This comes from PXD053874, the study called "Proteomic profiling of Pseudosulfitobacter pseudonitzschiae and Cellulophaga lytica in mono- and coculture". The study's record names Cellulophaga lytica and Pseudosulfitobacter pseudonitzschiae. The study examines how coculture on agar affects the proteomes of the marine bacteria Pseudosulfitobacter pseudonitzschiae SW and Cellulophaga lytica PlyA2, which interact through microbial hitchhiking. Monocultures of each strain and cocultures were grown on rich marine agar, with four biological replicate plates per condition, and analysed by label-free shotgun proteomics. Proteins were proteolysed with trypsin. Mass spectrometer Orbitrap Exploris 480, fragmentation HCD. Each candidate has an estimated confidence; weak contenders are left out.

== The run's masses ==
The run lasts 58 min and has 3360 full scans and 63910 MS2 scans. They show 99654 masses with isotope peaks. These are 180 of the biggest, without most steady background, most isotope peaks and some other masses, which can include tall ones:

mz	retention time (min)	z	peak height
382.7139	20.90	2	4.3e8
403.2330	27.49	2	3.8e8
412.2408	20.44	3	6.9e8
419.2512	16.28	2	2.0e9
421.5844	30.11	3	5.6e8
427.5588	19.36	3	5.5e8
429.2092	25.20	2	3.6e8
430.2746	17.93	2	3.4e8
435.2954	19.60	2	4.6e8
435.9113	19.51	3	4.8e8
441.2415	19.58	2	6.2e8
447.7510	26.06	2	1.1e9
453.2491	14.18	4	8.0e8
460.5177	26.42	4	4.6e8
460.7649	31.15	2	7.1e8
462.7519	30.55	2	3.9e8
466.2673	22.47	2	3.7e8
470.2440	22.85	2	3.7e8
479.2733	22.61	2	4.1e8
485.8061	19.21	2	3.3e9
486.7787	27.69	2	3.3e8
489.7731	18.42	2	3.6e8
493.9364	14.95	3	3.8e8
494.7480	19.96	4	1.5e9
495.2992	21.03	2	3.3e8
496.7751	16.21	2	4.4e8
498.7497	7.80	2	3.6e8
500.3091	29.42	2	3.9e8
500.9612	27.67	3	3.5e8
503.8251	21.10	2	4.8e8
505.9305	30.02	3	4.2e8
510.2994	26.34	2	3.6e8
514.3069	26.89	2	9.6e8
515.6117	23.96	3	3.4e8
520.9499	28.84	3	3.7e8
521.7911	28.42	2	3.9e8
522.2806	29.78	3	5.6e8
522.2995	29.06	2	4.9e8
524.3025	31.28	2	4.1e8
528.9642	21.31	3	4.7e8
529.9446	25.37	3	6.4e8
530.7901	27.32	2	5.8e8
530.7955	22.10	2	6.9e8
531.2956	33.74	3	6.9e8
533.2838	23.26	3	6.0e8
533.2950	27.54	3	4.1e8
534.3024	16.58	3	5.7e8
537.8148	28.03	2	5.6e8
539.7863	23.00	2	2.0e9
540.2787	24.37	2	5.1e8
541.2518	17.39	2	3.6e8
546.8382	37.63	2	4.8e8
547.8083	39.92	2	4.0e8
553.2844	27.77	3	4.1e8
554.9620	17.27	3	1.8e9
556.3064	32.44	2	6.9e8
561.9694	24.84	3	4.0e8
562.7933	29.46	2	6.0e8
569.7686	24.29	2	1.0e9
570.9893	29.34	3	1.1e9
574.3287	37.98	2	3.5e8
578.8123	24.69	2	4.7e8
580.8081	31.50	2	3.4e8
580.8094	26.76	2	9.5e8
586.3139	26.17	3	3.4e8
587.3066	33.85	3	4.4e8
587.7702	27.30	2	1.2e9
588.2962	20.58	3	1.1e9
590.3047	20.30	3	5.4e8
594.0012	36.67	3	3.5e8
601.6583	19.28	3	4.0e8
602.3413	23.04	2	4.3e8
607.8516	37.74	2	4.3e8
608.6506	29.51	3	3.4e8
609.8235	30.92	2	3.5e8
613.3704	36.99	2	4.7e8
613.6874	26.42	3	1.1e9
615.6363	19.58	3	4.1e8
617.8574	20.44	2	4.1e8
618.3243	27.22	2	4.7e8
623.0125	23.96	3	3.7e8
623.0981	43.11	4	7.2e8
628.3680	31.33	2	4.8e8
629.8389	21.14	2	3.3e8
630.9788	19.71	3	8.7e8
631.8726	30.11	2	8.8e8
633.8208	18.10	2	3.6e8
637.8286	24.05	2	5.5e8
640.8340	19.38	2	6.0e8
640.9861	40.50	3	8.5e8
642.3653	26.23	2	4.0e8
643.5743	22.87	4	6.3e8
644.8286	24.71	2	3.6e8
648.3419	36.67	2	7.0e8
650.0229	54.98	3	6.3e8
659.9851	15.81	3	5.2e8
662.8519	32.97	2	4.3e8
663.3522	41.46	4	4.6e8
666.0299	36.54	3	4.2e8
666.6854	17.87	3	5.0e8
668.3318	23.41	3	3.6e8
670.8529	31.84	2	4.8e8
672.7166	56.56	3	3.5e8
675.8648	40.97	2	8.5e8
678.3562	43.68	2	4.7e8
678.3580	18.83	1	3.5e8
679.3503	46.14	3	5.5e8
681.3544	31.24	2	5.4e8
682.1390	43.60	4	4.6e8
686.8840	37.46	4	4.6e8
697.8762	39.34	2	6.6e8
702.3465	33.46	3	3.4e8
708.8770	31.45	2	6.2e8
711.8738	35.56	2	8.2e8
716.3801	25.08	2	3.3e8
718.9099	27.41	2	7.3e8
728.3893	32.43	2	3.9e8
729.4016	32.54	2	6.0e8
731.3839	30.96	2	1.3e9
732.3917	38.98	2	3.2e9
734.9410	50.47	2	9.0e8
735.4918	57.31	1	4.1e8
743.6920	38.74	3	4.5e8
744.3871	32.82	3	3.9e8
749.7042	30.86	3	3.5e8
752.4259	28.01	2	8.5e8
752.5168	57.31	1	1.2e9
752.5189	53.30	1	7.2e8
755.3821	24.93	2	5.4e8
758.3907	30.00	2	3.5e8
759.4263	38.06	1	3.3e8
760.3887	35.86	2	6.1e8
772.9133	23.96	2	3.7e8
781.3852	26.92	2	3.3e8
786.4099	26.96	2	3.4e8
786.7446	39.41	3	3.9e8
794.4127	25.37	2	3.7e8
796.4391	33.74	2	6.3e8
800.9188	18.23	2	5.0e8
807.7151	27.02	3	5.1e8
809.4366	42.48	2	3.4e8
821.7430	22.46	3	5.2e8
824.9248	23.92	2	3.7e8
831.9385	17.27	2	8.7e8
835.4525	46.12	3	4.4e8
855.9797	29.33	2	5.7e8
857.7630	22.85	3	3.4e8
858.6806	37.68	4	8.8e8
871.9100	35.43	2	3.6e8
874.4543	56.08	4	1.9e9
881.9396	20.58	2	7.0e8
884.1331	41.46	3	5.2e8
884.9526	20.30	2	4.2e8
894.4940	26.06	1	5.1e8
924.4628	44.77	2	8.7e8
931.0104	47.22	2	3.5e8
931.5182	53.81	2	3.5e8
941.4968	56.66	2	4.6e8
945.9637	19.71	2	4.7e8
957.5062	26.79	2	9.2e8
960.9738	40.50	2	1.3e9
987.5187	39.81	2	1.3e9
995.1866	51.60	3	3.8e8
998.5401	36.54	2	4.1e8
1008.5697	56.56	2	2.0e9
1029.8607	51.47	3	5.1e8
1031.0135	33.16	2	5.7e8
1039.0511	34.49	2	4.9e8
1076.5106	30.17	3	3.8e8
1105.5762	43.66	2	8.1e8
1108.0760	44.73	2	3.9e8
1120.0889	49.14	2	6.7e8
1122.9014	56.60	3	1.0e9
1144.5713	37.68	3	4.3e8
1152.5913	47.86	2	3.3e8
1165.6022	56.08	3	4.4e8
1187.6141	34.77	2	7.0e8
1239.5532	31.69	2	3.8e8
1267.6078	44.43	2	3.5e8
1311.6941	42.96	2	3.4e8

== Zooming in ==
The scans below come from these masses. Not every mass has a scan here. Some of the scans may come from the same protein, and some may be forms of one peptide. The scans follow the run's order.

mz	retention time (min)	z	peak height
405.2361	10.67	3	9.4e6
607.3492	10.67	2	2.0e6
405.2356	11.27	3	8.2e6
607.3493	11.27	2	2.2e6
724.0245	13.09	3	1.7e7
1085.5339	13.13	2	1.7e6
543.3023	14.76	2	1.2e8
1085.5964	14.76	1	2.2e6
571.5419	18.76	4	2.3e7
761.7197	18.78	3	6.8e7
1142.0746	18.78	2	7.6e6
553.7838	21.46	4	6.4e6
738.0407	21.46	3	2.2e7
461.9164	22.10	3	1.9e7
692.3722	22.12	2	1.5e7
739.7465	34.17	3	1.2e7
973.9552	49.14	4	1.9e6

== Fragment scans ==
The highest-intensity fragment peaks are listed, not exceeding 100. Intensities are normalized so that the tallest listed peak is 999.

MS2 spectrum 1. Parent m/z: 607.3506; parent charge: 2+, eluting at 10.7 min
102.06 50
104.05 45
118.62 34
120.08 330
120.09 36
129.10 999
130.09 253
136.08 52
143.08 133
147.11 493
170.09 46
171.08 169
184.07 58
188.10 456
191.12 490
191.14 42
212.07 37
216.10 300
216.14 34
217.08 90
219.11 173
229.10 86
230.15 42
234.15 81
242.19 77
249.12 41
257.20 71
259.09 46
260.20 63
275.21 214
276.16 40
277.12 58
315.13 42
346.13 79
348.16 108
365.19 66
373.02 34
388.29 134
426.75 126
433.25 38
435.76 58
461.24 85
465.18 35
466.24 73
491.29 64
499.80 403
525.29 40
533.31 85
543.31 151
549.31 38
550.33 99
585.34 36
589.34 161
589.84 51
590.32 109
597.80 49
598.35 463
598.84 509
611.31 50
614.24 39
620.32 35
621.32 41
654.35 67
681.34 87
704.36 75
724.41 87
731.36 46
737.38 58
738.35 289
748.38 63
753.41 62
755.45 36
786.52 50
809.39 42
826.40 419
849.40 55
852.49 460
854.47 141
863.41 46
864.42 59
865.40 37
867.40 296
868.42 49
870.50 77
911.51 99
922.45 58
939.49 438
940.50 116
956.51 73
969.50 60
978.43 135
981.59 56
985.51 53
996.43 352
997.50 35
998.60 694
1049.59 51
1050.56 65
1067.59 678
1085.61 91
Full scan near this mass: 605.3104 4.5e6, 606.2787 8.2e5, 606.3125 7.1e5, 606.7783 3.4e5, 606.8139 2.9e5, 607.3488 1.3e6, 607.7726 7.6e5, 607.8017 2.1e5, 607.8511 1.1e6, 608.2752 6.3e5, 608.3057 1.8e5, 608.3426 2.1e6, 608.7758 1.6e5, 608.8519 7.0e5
Interpretation: NTPDRIELKK
Estimated confidence: 99%
Other contenders: none found
Protein: Large ribosomal subunit protein bL33 (rpmG, F0R9J3)
Matched peaks:
- 102.06: immonium E
- 129.10: y1-H2O
- 130.09: y1-NH3
- 147.11: y1
- 188.10: a2
- 216.10: b2
- 242.19: int LK
- 257.20: y2-H2O
- 275.21: y2
- 388.29: y3
- 461.24: b8-H2O++
- 491.29: y8-NH3++
- 499.80: y8++
- 525.29: b9-H2O++
- 550.33: y9++
- 598.35: parent-H2O++
- 598.84: parent-NH3++
- 611.31: int PDRIE
- 786.52: y6
- 826.40: b7
- 939.49: b8
- 998.60: y8
- 1050.56: b9-NH3
- 1067.59: b9
Another precursor seems to contribute: AFEEGSQTMSK [z=2] - b2 219.11, y2 234.15, b3 348.16, y4 466.24, y7 738.35, y8 867.40, y9 996.43

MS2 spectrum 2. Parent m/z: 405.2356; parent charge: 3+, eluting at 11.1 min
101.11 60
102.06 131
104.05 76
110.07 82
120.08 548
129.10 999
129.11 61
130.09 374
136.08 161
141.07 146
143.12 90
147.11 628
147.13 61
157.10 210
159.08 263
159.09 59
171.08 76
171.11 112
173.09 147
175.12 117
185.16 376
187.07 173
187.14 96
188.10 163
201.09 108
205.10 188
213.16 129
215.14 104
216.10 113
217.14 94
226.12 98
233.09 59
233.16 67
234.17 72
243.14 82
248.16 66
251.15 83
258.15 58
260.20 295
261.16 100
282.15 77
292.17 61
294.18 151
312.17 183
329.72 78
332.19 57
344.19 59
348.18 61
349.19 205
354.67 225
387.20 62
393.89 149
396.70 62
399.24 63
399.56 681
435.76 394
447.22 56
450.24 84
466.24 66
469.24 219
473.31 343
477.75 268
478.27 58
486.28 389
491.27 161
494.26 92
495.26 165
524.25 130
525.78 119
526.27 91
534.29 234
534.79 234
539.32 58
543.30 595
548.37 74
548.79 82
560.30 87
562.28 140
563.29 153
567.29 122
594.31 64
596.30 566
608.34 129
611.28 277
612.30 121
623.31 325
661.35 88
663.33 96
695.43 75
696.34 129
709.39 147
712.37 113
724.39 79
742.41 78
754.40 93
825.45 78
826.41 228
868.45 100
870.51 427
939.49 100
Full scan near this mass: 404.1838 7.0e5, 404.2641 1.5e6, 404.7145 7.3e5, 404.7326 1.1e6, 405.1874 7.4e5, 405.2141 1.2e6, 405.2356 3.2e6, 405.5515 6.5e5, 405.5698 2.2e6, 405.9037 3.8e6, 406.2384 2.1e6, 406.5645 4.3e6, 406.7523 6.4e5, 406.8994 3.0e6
Interpretation: KNTPDRIELK
Estimated confidence: 99%
Other contenders: none found
Protein: Large ribosomal subunit protein bL33 (rpmG, F0R9J3)
Matched peaks:
- 101.11: a1
- 102.06: immonium E
- 129.10: y1-H2O
- 129.11: immonium R
- 130.09: y1-NH3
- 147.11: y1
- 226.12: b2-NH3
- 260.20: y2
- 329.72: y5++
- 344.19: b3
- 348.18: b6-NH3++
- 399.24: parent-H2O+++
- 399.56: parent-NH3+++
- 435.76: y7++
- 469.24: b8-NH3++
- 477.75: b8++
- 486.28: y8++
- 525.78: b9-NH3++
- 534.29: b9++
- 534.79: y9-NH3++
- 543.30: y9++
- 712.37: b6
- 724.39: int PDRIEL
- 825.45: b7
- 870.51: y7

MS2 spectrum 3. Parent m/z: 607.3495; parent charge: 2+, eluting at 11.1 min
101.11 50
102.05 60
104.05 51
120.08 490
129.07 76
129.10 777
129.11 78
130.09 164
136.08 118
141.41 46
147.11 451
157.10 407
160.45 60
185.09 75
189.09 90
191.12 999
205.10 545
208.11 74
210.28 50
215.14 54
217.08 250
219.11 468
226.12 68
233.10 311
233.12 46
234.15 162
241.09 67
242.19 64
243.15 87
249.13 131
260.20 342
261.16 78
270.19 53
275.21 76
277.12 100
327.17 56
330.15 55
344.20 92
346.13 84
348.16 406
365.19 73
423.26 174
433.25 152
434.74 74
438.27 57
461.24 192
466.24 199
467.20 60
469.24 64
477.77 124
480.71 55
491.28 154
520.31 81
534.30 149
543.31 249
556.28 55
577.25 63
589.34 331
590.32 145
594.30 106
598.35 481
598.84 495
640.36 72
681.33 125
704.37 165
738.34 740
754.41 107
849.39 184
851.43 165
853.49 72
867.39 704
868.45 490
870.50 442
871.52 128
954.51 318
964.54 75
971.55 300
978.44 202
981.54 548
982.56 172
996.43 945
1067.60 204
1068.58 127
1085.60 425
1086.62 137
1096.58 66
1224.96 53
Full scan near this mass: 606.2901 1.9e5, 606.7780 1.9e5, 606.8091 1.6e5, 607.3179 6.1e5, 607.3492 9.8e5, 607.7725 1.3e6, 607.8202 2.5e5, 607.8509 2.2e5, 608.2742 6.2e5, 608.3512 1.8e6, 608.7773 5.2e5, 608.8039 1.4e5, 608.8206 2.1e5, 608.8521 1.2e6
The same neutral mass as scan 2, in a different charge state and at about the same time. The peaks in common include scan 2's b3, b9++, y1, y2, y7 and y9++.
Interpretation: KNTPDRIELK
Estimated confidence: 99%
Other contenders: none found
Protein: Large ribosomal subunit protein bL33 (rpmG, F0R9J3)
Matched peaks:
- 101.11: a1
- 102.05: immonium E
- 129.10: y1-H2O
- 129.11: immonium R
- 130.09: y1-NH3
- 147.11: y1
- 226.12: b2-NH3
- 242.19: y2-H2O
- 243.15: b2
- 260.20: y2
- 327.17: b3-NH3
- 344.20: b3
- 469.24: b8-NH3++
- 477.77: y8-NH3++
- 534.30: b9++
- 543.31: y9++
- 556.28: b5
- 598.35: parent-H2O++
- 598.84: parent-NH3++
- 853.49: y7-NH3
- 870.50: y7
- 954.51: b8
- 971.55: y8
- 1067.60: b9
- 1068.58: y9-NH3
- 1085.60: y9
Another precursor seems to contribute: AFEEGSQTMSK [z=2] - b2 219.11, y2 234.15, b3 348.16, y3 365.19, y4 466.24, y5 594.30, y6 681.33, y7 738.34, y8 867.39, y9 996.43

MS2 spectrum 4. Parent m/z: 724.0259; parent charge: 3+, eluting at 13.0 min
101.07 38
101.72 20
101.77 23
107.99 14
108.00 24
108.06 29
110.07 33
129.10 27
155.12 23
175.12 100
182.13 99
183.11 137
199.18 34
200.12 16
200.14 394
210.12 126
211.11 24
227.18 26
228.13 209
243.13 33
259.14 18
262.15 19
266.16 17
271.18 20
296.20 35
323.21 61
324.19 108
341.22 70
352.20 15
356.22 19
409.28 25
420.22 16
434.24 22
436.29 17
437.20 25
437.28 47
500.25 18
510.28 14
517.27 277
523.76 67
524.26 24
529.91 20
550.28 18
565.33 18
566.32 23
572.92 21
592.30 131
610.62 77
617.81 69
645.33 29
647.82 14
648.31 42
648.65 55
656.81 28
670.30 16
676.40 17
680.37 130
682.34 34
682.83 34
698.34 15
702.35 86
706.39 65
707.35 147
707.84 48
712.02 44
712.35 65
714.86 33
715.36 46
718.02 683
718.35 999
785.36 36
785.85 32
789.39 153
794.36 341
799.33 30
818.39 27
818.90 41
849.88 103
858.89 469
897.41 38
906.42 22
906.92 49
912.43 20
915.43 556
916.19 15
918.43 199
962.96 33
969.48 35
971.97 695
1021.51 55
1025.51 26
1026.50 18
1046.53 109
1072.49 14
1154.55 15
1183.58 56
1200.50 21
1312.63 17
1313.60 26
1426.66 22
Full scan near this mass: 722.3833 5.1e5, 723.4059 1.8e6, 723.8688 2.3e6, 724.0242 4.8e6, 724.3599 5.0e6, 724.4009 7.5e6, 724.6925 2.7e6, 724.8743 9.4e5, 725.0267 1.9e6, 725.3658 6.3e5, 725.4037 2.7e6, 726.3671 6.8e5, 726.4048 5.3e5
Interpretation: QVILEC[+71.0371]TEHKESGQPGTSR
Estimated confidence: 90%
Other contenders: none found
Protein: Large ribosomal subunit protein bL33 (rpmG, F0R9J3)
Matched peaks:
- 101.07: a1
- 110.07: immonium H
- 175.12: y1
- 199.18: int IL-CO
- 200.14: a2
- 210.12: b2-H2O
- 211.11: b2-NH3
- 227.18: int IL
- 228.13: b2
- 243.13: int LE
- 259.14: y5++
- 262.15: y2
- 266.16: int HK
- 323.21: b3-H2O
- 324.19: b3-NH3
- 341.22: b3
- 356.22: int ILE
- 420.22: y4
- 436.29: b4-H2O
- 437.28: b4-NH3
- 500.25: y5-NH3
- 517.27: y5
- 523.76: y10++
- 565.33: b5-H2O
- 566.32: b5-NH3
- 592.30: y11++
- 610.62: y16+++
- 617.81: b10-H2O++
- 645.33: y6
- 647.82: y12-H2O++
- 648.31: y17+++
- 648.65: y17+++ iso1
- 656.81: y12++
- 682.34: b11-H2O++
- 682.83: b11-NH3++
- 698.34: y13-H2O++
- 702.35: y7
- 718.02: parent-H2O+++
- 718.35: parent-NH3+++
- 785.36: y14-H2O++
- 785.85: y14-NH3++
- 789.39: y8
- 794.36: y14++
- 818.39: b14-H2O++
- 818.90: b14-H2O++ iso1
- 849.88: y15-H2O++
- 858.89: y15++
- 906.42: y16-H2O++
- 906.92: y16-NH3++
- 915.43: y16++
- 918.43: y9
- 962.96: y17-H2O++
- 969.48: b8-H2O
- 971.97: y17++
- 1021.51: y18++
- 1046.53: y10
- 1183.58: y11
- 1312.63: y12

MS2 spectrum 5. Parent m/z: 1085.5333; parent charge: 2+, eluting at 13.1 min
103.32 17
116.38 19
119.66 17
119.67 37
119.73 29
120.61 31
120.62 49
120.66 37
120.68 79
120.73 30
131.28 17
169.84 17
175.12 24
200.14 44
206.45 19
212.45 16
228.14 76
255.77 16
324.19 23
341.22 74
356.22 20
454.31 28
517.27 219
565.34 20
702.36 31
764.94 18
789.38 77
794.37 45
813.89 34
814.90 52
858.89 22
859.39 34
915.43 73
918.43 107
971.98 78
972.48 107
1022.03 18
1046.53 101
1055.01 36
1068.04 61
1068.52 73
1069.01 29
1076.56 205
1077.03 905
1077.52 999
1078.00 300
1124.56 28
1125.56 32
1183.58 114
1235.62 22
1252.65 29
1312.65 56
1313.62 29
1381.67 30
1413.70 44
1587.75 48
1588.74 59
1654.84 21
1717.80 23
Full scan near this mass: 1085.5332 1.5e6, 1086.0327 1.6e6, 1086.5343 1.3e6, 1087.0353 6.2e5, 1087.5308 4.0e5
Same neutral mass as scan 4, in a different charge state and at about the same time. The peaks in common include scan 4's y9, y10, y11, y12, y14++, y15++, y16++ and y17++.
Interpretation: QVILEC[+71.0371]TEHKESGQPGTSR
Estimated confidence: 90%
Other contenders: none found
Protein: Large ribosomal subunit protein bL33 (rpmG, F0R9J3)
Matched peaks:
- 175.12: y1
- 200.14: a2
- 228.14: b2
- 324.19: b3-NH3
- 341.22: b3
- 454.31: b4
- 517.27: y5
- 565.34: b5-H2O
- 702.36: y7
- 789.38: y8
- 794.37: y14++
- 858.89: y15++
- 859.39: y15++ iso1
- 915.43: y16++
- 918.43: y9
- 971.98: y17++
- 972.48: y17++ iso1
- 1046.53: y10
- 1077.03: parent-NH3++
- 1124.56: b9
- 1125.56: b9 iso1
- 1183.58: y11
- 1235.62: b10-NH3
- 1252.65: b10
- 1312.65: y12
- 1381.67: b11
- 1413.70: y13
- 1587.75: y14
- 1588.74: y14 iso1

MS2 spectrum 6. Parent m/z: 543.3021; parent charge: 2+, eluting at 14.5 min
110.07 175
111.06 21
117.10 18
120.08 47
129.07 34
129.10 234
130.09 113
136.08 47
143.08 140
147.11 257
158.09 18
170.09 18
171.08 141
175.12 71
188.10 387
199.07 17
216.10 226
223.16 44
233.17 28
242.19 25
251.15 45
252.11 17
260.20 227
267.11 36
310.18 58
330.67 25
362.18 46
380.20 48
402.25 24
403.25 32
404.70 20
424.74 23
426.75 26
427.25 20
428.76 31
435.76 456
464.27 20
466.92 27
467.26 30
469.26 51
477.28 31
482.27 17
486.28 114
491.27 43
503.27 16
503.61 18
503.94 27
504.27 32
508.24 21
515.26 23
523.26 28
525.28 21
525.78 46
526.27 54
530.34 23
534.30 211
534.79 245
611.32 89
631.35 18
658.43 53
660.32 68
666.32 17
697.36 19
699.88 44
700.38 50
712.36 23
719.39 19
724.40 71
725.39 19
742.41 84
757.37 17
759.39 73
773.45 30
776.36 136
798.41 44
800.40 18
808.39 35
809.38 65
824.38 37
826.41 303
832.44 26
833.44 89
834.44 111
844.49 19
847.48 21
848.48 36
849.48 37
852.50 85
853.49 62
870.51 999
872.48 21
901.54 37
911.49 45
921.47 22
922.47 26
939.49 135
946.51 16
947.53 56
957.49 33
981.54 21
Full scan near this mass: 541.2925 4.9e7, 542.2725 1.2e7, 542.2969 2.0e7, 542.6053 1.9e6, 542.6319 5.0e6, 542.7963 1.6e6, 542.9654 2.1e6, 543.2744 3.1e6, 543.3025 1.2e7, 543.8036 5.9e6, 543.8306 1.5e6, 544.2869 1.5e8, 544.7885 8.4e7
Against scan 3, the neutral mass is about 128.09 Da lighter. Shared peaks include that scan's y1, y2 and y7. Moved by the same mass: scan 3's b3 to 216.10 (b2 here), b8 to 826.41 (b7 here), b9 to 939.49 (b8 here).
Interpretation: NTPDRIELK
Estimated confidence: 99%
Other contenders: none found
Protein: Large ribosomal subunit protein bL33 (rpmG, F0R9J3)
Matched peaks:
- 129.10: y1-H2O
- 130.09: y1-NH3
- 147.11: y1
- 188.10: a2
- 199.07: b2-NH3
- 216.10: b2
- 242.19: y2-H2O
- 260.20: y2
- 404.70: b7-H2O++
- 426.75: y7-H2O++
- 427.25: y7-NH3++
- 435.76: y7++
- 477.28: y8-H2O++
- 482.27: int PDRI
- 486.28: y8++
- 534.30: parent-H2O++
- 534.79: parent-NH3++
- 611.32: int PDRIE
- 658.43: y5
- 697.36: b6
- 724.40: int PDRIEL
- 773.45: y6
- 798.41: a7
- 808.39: b7-H2O
- 809.38: b7-NH3
- 826.41: b7
- 852.50: y7-H2O
- 853.49: y7-NH3
- 870.51: y7
- 911.49: a8
- 921.47: b8-H2O
- 922.47: b8-NH3
- 939.49: b8
Another precursor seems to contribute: NTIVHSFNR [z=2] - y1 175.12, y4 523.26, y5 660.32, y6 759.39, y7 872.48

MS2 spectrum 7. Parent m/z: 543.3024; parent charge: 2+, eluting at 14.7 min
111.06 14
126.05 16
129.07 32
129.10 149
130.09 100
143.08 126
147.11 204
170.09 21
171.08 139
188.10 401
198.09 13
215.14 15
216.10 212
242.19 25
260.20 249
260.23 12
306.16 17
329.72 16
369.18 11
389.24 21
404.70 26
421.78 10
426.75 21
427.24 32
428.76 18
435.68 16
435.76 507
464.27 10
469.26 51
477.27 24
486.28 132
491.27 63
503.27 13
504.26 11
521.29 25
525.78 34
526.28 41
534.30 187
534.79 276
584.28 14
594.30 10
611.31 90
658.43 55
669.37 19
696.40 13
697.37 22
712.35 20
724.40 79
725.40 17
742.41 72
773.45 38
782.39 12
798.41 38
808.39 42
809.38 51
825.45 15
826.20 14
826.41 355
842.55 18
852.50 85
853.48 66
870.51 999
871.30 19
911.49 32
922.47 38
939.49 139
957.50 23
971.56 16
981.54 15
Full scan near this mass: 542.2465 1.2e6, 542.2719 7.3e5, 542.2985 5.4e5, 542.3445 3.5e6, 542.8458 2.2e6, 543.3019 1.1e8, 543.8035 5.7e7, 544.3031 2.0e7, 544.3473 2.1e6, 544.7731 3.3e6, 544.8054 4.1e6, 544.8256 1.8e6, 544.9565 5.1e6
The same precursor as scan 6 and at about the same time. Shared peaks include scan 6's b8, y1, y2, y5, y6, y7, y7++ and y8++.
Interpretation: NTPDRIELK
Estimated confidence: 99%
Other contenders: none found
Protein: Large ribosomal subunit protein bL33 (rpmG, F0R9J3)
Matched peaks:
- 129.10: y1-H2O
- 130.09: y1-NH3
- 147.11: y1
- 188.10: a2
- 198.09: b2-H2O
- 216.10: b2
- 242.19: y2-H2O
- 260.20: y2
- 329.72: y5++
- 389.24: y3
- 404.70: b7-H2O++
- 426.75: y7-H2O++
- 427.24: y7-NH3++
- 435.76: y7++
- 477.27: y8-H2O++
- 486.28: y8++
- 534.30: parent-H2O++
- 534.79: parent-NH3++
- 584.28: b5
- 611.31: int PDRIE
- 658.43: y5
- 724.40: int PDRIEL
- 773.45: y6
- 798.41: a7
- 808.39: b7-H2O
- 809.38: b7-NH3
- 826.41: b7
- 852.50: y7-H2O
- 853.48: y7-NH3
- 870.51: y7
- 911.49: a8
- 922.47: b8-NH3
- 939.49: b8
- 971.56: y8

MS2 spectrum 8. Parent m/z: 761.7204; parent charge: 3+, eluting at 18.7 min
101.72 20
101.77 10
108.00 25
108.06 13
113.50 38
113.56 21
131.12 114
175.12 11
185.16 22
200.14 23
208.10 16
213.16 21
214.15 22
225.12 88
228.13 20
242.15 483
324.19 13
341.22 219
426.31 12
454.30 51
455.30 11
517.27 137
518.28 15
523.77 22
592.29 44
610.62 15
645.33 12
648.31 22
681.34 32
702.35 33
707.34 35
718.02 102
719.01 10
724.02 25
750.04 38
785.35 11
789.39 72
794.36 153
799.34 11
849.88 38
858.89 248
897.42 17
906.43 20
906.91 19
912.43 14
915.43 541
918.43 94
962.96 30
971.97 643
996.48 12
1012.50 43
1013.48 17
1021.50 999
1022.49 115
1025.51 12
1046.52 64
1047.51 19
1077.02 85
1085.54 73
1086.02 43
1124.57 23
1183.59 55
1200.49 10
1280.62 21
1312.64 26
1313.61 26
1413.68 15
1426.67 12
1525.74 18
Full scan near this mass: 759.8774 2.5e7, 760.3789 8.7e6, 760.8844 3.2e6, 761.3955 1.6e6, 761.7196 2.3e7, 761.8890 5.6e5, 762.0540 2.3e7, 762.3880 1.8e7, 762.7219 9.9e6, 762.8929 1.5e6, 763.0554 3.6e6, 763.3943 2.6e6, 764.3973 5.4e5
Relative to scan 4, the neutral mass is about 113.08 Da heavier. Shared peaks include that scan's y11++, y12, y14++, y15++, y16++, y17++, y17+++ and y18++. Moved by the same mass: that scan's b2 to 341.22 (b3 here), b3 to 454.30 (b4 here).
Interpretation: IQVILEC[+71.0371]TEHKESGQPGTSR
Estimated confidence: 90%
Other contenders: none found
Protein: Large ribosomal subunit protein bL33 (rpmG, F0R9J3)
Matched peaks:
- 175.12: y1
- 185.16: int VI-CO
- 200.14: int QV-CO
- 213.16: int VI
- 214.15: a2
- 225.12: b2-NH3
- 228.13: int QV
- 242.15: b2
- 324.19: b3-NH3
- 341.22: b3
- 426.31: a4
- 454.30: b4
- 517.27: y5
- 523.77: y10++
- 592.29: y11++
- 645.33: y6
- 648.31: y17+++
- 681.34: y18+++
- 702.35: y7
- 707.34: y13++
- 724.02: y19+++
- 789.39: y8
- 794.36: y14++
- 849.88: y15-H2O++
- 858.89: y15++
- 906.43: y16-H2O++
- 906.91: y16-NH3++
- 915.43: y16++
- 918.43: y9
- 962.96: y17-H2O++
- 971.97: y17++
- 1012.50: y18-H2O++
- 1021.50: y18++
- 1046.52: y10
- 1077.02: y19-NH3++
- 1085.54: y19++
- 1183.59: y11
- 1312.64: y12
- 1413.68: y13

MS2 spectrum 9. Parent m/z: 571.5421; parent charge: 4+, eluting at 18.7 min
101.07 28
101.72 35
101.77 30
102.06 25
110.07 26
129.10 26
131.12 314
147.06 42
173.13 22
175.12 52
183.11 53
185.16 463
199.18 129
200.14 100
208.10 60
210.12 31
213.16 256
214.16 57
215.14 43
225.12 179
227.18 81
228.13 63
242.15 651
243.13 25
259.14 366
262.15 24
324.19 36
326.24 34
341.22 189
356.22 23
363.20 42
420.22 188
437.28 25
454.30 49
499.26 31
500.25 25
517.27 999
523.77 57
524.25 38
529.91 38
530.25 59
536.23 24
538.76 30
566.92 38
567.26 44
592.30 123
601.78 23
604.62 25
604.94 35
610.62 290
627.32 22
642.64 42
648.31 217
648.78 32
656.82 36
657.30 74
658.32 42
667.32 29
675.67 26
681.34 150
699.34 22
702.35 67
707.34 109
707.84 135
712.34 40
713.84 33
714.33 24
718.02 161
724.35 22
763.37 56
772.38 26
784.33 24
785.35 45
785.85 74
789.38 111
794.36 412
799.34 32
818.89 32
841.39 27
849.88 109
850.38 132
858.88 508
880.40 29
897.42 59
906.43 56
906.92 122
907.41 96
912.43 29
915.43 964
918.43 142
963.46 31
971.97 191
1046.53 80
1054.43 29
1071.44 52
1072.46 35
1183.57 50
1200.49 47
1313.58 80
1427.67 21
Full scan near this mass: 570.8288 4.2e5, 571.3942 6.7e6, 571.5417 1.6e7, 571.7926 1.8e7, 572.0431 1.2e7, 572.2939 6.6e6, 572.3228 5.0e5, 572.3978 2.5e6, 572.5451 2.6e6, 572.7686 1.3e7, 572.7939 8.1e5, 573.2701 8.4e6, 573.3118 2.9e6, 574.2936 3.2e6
Same neutral mass as scan 8, in a different charge state and at about the same time. The peaks in common include that scan's y11++, y13++, y14++, y15++, y16++, y17++, y17+++ and y18+++.
Interpretation: IQVILEC[+71.0371]TEHKESGQPGTSR
Estimated confidence: 90%
Other contenders: none found
Protein: Large ribosomal subunit protein bL33 (rpmG, F0R9J3)
Matched peaks:
- 101.07: immonium Q
- 102.06: immonium E
- 110.07: immonium H
- 175.12: y1
- 185.16: int VI-CO
- 199.18: int IL-CO
- 200.14: int QV-CO
- 213.16: int VI
- 214.16: a2
- 225.12: b2-NH3
- 227.18: int IL
- 228.13: int QV
- 242.15: b2
- 259.14: y5++
- 262.15: y2
- 324.19: b3-NH3
- 326.24: int VIL
- 341.22: b3
- 356.22: int ILE
- 363.20: y3
- 420.22: y4
- 437.28: b4-NH3
- 454.30: b4
- 499.26: y5-H2O
- 500.25: y5-NH3
- 517.27: y5
- 523.77: y10++
- 529.91: y14+++
- 530.25: y14+++ iso1
- 592.30: y11++
- 610.62: y16+++
- 627.32: y6-H2O
- 648.31: y17+++
- 656.82: y12++
- 681.34: y18+++
- 702.35: y7
- 707.34: y13++
- 707.84: y13++ iso1
- 785.85: y14-NH3++
- 789.38: y8
- 794.36: y14++
- 849.88: y15-H2O++
- 850.38: y15-NH3++
- 858.88: y15++
- 906.43: y16-H2O++
- 915.43: y16++
- 918.43: y9
- 963.46: y17-NH3++
- 971.97: y17++
- 1046.53: y10

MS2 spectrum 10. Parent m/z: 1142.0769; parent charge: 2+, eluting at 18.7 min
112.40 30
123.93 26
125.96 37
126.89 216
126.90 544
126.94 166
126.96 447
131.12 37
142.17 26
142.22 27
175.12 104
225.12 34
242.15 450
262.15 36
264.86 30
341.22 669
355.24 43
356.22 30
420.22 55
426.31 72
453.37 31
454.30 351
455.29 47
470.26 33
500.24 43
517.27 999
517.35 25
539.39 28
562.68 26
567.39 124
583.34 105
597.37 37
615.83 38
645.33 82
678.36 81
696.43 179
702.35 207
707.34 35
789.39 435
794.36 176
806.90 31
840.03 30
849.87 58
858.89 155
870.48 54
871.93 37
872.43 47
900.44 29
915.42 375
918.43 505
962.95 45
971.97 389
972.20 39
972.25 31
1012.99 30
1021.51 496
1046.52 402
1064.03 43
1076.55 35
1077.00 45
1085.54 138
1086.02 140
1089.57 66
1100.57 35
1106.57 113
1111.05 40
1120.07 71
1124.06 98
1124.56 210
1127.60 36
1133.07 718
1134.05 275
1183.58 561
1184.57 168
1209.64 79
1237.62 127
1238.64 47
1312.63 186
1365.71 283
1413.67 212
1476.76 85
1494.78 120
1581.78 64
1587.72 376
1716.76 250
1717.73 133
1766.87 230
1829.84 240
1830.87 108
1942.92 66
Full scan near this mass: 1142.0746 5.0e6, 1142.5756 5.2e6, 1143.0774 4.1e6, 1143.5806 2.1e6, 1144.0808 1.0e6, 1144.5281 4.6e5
The same neutral mass as scan 9, in a different charge state and at about the same time. Recurring here: that scan's y8, y9, y10, y13++, y14++, y15++, y16++ and y17++.
Interpretation: IQVILEC[+71.0371]TEHKESGQPGTSR
Estimated confidence: 90%
Other contenders: none found
Protein: Large ribosomal subunit protein bL33 (rpmG, F0R9J3)
Matched peaks:
- 175.12: y1
- 225.12: b2-NH3
- 242.15: b2
- 262.15: y2
- 341.22: b3
- 356.22: int ILE
- 420.22: y4
- 426.31: a4
- 454.30: b4
- 500.24: y5-NH3
- 517.27: y5
- 539.39: a5
- 567.39: b5
- 645.33: y6
- 696.43: b6
- 702.35: y7
- 707.34: y13++
- 789.39: y8
- 794.36: y14++
- 849.87: y15-H2O++
- 858.89: y15++
- 870.48: b7
- 915.42: y16++
- 918.43: y9
- 962.95: y17-H2O++
- 971.97: y17++
- 1012.99: y18-NH3++
- 1021.51: y18++
- 1046.52: y10
- 1077.00: y19-NH3++
- 1085.54: y19++
- 1100.57: b9
- 1133.07: parent-H2O++
- 1183.58: y11
- 1209.64: a10
- 1237.62: b10
- 1312.63: y12
- 1365.71: b11
- 1413.67: y13
- 1476.76: b12-H2O
- 1494.78: b12
- 1581.78: b13
- 1587.72: y14
- 1716.76: y15
- 1766.87: b15
- 1829.84: y16
- 1942.92: y17

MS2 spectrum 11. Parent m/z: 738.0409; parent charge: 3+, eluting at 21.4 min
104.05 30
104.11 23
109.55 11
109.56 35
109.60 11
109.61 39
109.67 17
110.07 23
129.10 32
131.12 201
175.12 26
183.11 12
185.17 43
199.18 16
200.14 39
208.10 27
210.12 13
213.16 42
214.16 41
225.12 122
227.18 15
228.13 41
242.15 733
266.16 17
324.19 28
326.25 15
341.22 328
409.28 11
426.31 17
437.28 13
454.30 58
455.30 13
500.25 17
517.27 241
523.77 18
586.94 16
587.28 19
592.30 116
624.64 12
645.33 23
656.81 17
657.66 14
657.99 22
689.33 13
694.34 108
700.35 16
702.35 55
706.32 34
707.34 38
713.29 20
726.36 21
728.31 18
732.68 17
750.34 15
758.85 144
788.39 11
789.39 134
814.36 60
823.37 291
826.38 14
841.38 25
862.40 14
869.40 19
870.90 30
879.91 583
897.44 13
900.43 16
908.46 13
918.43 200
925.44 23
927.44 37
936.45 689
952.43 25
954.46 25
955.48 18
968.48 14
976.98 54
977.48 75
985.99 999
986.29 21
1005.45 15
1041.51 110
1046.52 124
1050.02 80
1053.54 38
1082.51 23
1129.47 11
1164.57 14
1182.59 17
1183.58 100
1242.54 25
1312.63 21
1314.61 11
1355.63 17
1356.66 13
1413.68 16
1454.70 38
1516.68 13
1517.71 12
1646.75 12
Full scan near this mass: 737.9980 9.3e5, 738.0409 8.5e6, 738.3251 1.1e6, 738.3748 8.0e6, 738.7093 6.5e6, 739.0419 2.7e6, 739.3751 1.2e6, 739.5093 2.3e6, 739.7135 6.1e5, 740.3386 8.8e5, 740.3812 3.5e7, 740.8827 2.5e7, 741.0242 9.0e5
Compared with scan 10, the neutral mass is about 71.04 Da lighter. Recurring here: scan 10's y7, y8, y9, y10, y11, y12, y13 and y13++. Moved by the same mass, divided by the ion's charge: that scan's y14 to 1516.68, y14++ to 758.85, y15++ to 823.37, y16++ to 879.91, y17++ to 936.45.
Interpretation: IQVILECTEHKESGQPGTSR
Estimated confidence: 90%
Other contenders: none found
Protein: Large ribosomal subunit protein bL33 (rpmG, F0R9J3)
Matched peaks:
- 110.07: immonium H
- 175.12: y1
- 185.17: int VI-CO
- 199.18: int IL-CO
- 200.14: int QV-CO
- 213.16: int VI
- 214.16: a2
- 225.12: b2-NH3
- 227.18: int IL
- 228.13: int QV
- 242.15: b2
- 266.16: int HK
- 324.19: b3-NH3
- 326.25: int VIL
- 341.22: b3
- 426.31: a4
- 437.28: b4-NH3
- 454.30: b4
- 500.25: y5-NH3
- 517.27: y5
- 523.77: y10++
- 592.30: y11++
- 624.64: y17+++
- 645.33: y6
- 656.81: y12++
- 657.66: y18+++
- 657.99: y18+++ iso1
- 700.35: y19+++
- 702.35: y7
- 707.34: y13++
- 758.85: y14++
- 789.39: y8
- 814.36: y15-H2O++
- 823.37: y15++
- 870.90: y16-H2O++
- 879.91: y16++
- 900.43: y9-H2O
- 918.43: y9
- 927.44: y17-H2O++
- 936.45: y17++
- 976.98: y18-H2O++
- 977.48: y18-NH3++
- 985.99: y18++
- 1041.51: y19-NH3++
- 1046.52: y10
- 1050.02: y19++
- 1183.58: y11
- 1312.63: y12
- 1413.68: y13
- 1516.68: y14

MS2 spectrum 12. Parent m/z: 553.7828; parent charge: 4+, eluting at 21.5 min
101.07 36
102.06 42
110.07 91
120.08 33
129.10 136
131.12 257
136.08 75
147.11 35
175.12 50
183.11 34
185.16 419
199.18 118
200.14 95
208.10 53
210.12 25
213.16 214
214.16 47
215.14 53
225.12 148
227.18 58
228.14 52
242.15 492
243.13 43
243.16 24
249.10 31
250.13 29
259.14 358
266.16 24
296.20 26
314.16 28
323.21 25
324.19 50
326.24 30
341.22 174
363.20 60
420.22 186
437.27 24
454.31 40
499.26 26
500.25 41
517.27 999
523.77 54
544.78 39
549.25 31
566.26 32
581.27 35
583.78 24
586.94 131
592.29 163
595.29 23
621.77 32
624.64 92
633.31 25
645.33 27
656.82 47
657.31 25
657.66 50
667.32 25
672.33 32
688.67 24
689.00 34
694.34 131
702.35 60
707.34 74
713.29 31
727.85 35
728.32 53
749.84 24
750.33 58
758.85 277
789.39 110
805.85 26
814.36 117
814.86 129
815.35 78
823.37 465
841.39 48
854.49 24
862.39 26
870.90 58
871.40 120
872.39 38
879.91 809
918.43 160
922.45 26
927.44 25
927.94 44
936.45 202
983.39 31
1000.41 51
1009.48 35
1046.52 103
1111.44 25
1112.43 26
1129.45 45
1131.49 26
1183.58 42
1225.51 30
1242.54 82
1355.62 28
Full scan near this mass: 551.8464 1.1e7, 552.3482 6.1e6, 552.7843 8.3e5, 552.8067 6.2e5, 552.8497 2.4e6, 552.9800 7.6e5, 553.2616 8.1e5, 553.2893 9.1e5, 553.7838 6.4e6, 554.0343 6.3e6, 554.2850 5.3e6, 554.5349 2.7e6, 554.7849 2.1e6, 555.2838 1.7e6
The same neutral mass as scan 11, in a different charge state and at about the same time. The peaks in common include scan 11's y12++, y13++, y14++, y15++, y16++, y17++, y17+++ and y18+++.
Interpretation: IQVILECTEHKESGQPGTSR
Estimated confidence: 90%
Other contenders: none found
Protein: Large ribosomal subunit protein bL33 (rpmG, F0R9J3)
Matched peaks:
- 101.07: immonium Q
- 102.06: immonium E
- 110.07: immonium H
- 175.12: y1
- 185.16: int VI-CO
- 199.18: int IL-CO
- 200.14: int QV-CO
- 213.16: int VI
- 214.16: a2
- 215.14: int LE-CO
- 225.12: b2-NH3
- 227.18: int IL
- 228.14: int QV
- 242.15: b2
- 243.13: int LE
- 250.13: y5-H2O++
- 259.14: y5++
- 266.16: int HK
- 314.16: y6-H2O++
- 323.21: b3-H2O
- 324.19: b3-NH3
- 326.24: int VIL
- 341.22: b3
- 363.20: y3
- 420.22: y4
- 437.27: b4-NH3
- 454.31: b4
- 499.26: y5-H2O
- 500.25: y5-NH3
- 517.27: y5
- 523.77: y10++
- 549.25: y15+++
- 583.78: y11-NH3++
- 586.94: y16+++
- 592.29: y11++
- 624.64: y17+++
- 645.33: y6
- 656.82: y12++
- 657.66: y18+++
- 702.35: y7
- 707.34: y13++
- 749.84: y14-H2O++
- 750.33: y14-NH3++
- 758.85: y14++
- 789.39: y8
- 814.36: y15-H2O++
- 814.86: y15-NH3++
- 823.37: y15++
- 870.90: y16-H2O++
- 871.40: y16-NH3++
- 879.91: y16++
- 918.43: y9
- 927.94: y17-NH3++
- 936.45: y17++
- 1046.52: y10
- 1183.58: y11

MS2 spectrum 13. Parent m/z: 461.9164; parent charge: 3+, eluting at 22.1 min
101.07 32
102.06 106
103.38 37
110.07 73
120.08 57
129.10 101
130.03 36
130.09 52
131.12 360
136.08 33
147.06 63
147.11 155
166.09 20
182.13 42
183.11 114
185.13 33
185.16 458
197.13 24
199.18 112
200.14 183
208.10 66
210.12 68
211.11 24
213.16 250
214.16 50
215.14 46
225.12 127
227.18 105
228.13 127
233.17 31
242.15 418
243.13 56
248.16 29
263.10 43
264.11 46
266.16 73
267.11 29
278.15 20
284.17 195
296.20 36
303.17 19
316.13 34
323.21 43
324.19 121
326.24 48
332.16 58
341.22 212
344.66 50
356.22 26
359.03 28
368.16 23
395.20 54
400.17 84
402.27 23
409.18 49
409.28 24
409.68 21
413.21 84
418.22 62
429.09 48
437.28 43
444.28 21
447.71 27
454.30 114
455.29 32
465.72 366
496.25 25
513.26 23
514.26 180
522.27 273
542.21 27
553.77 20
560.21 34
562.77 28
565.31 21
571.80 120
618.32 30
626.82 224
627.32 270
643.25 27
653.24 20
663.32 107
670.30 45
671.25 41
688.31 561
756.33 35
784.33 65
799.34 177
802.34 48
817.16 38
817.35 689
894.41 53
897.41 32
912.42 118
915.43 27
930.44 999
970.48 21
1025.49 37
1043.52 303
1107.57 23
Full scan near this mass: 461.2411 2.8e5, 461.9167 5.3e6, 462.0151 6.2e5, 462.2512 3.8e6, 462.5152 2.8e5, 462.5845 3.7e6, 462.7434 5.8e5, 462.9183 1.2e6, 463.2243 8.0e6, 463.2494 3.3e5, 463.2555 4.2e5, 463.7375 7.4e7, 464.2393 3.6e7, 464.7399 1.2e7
Relative to scan 10, this peptide measures about 899.41 Da lighter. Shared peaks include scan 10's b2, b3 and b4. Moved by the same mass: scan 10's y10 to 147.11 (y1 here), y11 to 284.17 (y2 here), y12 to 413.21 (y3 here), y13 to 514.26 (y4 here), y14 to 688.31 (y5 here).
Interpretation: IQVILEC[+71.0371]TEHK
Estimated confidence: 90%
Other contenders: none found
Protein: Large ribosomal subunit protein bL33 (rpmG, F0R9J3)
Matched peaks:
- 101.07: immonium Q
- 102.06: immonium E
- 110.07: immonium H
- 129.10: y1-H2O
- 130.09: y1-NH3
- 147.11: y1
- 185.16: int VI-CO
- 199.18: int IL-CO
- 200.14: int QV-CO
- 213.16: int VI
- 214.16: a2
- 215.14: int LE-CO
- 225.12: b2-NH3
- 227.18: int IL
- 228.13: int QV
- 242.15: b2
- 243.13: int LE
- 266.16: y2-H2O
- 267.11: int EH
- 284.17: y2
- 323.21: b3-H2O
- 324.19: b3-NH3
- 326.24: int VIL
- 341.22: b3
- 344.66: y5++
- 356.22: int ILE
- 368.16: int TEH
- 395.20: y3-H2O
- 400.17: y6-H2O++
- 409.18: y6++
- 413.21: y3
- 437.28: b4-NH3
- 454.30: b4
- 465.72: y7++
- 496.25: y4-H2O
- 513.26: y8-H2O++
- 514.26: y4
- 522.27: y8++
- 542.21: int C[+71.0371]TEH
- 571.80: y9++
- 626.82: y10-H2O++
- 627.32: y10-NH3++
- 670.30: y5-H2O
- 688.31: y5
- 799.34: y6-H2O
- 817.35: y6
- 912.42: y7-H2O
- 930.44: y7
- 1043.52: y8

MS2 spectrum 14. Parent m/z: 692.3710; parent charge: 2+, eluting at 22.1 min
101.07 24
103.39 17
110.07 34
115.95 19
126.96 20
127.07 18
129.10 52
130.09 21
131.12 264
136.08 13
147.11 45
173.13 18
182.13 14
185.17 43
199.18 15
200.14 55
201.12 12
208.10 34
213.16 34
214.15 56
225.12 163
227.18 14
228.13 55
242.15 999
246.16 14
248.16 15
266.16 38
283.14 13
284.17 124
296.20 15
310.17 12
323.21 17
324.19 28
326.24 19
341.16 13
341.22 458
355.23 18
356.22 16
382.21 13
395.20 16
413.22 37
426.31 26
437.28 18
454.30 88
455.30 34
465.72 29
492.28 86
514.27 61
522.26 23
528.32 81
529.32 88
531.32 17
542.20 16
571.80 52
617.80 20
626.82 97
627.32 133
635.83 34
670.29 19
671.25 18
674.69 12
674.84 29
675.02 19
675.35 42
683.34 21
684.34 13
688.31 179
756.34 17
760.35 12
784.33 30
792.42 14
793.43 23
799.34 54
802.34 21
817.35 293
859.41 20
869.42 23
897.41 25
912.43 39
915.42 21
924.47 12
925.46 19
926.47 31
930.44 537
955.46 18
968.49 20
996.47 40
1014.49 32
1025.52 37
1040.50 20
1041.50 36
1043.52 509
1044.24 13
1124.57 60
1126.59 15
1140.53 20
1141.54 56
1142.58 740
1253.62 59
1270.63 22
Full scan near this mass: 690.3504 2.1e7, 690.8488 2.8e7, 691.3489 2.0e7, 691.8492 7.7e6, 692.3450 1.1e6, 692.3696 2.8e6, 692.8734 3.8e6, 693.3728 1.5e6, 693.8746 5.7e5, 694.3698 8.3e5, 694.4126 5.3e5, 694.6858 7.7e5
Same neutral mass as scan 13, in a different charge state and at about the same time. Recurring here: that scan's y4, y5, y6, y7, y7++, y8, y8++ and y9++.
Interpretation: IQVILEC[+71.0371]TEHK
Estimated confidence: 90%
Other contenders: none found
Protein: Large ribosomal subunit protein bL33 (rpmG, F0R9J3)
Matched peaks:
- 101.07: immonium Q
- 110.07: immonium H
- 129.10: y1-H2O
- 130.09: y1-NH3
- 147.11: y1
- 185.17: int VI-CO
- 199.18: int IL-CO
- 200.14: int QV-CO
- 213.16: int VI
- 214.15: a2
- 225.12: b2-NH3
- 227.18: int IL
- 228.13: int QV
- 242.15: b2
- 266.16: y2-H2O
- 284.17: y2
- 323.21: b3-H2O
- 324.19: b3-NH3
- 326.24: int VIL
- 341.22: b3
- 356.22: int ILE
- 395.20: y3-H2O
- 413.22: y3
- 426.31: a4
- 437.28: b4-NH3
- 454.30: b4
- 465.72: y7++
- 514.27: y4
- 522.26: y8++
- 542.20: int C[+71.0371]TEH
- 571.80: y9++
- 626.82: y10-H2O++
- 627.32: y10-NH3++
- 635.83: y10++
- 670.29: y5-H2O
- 688.31: y5
- 799.34: y6-H2O
- 817.35: y6
- 912.43: y7-H2O
- 930.44: y7
- 1025.52: y8-H2O
- 1043.52: y8
- 1142.58: y9
- 1253.62: y10-NH3

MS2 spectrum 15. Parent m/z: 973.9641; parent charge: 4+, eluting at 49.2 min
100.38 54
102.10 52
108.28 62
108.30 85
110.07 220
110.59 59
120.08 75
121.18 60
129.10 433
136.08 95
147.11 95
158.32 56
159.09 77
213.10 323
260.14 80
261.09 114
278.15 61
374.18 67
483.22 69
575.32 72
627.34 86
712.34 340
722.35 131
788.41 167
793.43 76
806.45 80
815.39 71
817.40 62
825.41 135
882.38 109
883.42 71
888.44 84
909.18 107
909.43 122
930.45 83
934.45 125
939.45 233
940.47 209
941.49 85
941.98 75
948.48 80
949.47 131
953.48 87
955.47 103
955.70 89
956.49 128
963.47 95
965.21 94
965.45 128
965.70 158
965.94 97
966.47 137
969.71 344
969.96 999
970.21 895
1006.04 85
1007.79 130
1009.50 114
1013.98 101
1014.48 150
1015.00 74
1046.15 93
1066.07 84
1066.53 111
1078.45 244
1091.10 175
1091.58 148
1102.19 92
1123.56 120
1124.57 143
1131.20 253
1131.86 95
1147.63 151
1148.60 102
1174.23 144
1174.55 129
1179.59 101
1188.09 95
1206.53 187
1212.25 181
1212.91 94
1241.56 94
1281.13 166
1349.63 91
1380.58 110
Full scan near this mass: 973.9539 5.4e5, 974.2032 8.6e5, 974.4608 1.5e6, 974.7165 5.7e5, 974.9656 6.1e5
Interpretation: unknown

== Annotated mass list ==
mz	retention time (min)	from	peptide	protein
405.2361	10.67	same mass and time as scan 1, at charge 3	NTPDRIELKK	rpmG
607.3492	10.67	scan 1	NTPDRIELKK	rpmG
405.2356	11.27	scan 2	KNTPDRIELK	rpmG
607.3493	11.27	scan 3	KNTPDRIELK	rpmG
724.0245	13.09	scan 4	QVILEC[+71.0371]TEHKESGQPGTSR	rpmG
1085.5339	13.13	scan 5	QVILEC[+71.0371]TEHKESGQPGTSR	rpmG
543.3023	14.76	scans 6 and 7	NTPDRIELK	rpmG
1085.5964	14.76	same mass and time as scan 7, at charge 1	NTPDRIELK	rpmG
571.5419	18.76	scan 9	IQVILEC[+71.0371]TEHKESGQPGTSR	rpmG
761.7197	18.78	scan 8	IQVILEC[+71.0371]TEHKESGQPGTSR	rpmG
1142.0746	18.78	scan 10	IQVILEC[+71.0371]TEHKESGQPGTSR	rpmG
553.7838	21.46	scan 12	IQVILECTEHKESGQPGTSR	rpmG
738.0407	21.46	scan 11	IQVILECTEHKESGQPGTSR	rpmG
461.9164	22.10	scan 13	IQVILEC[+71.0371]TEHK	rpmG
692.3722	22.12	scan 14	IQVILEC[+71.0371]TEHK	rpmG
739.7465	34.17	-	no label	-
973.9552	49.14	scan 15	no label	-

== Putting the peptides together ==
- Scans 1, 2, 3, 4, 5, 6, 7, 8, 9, 10, 11, 12, 13 and 14: 6 peptides of Large ribosomal subunit protein bL33 (rpmG, F0R9J3). These scans cover residues 8-27 and 35-45 of its 60 residues.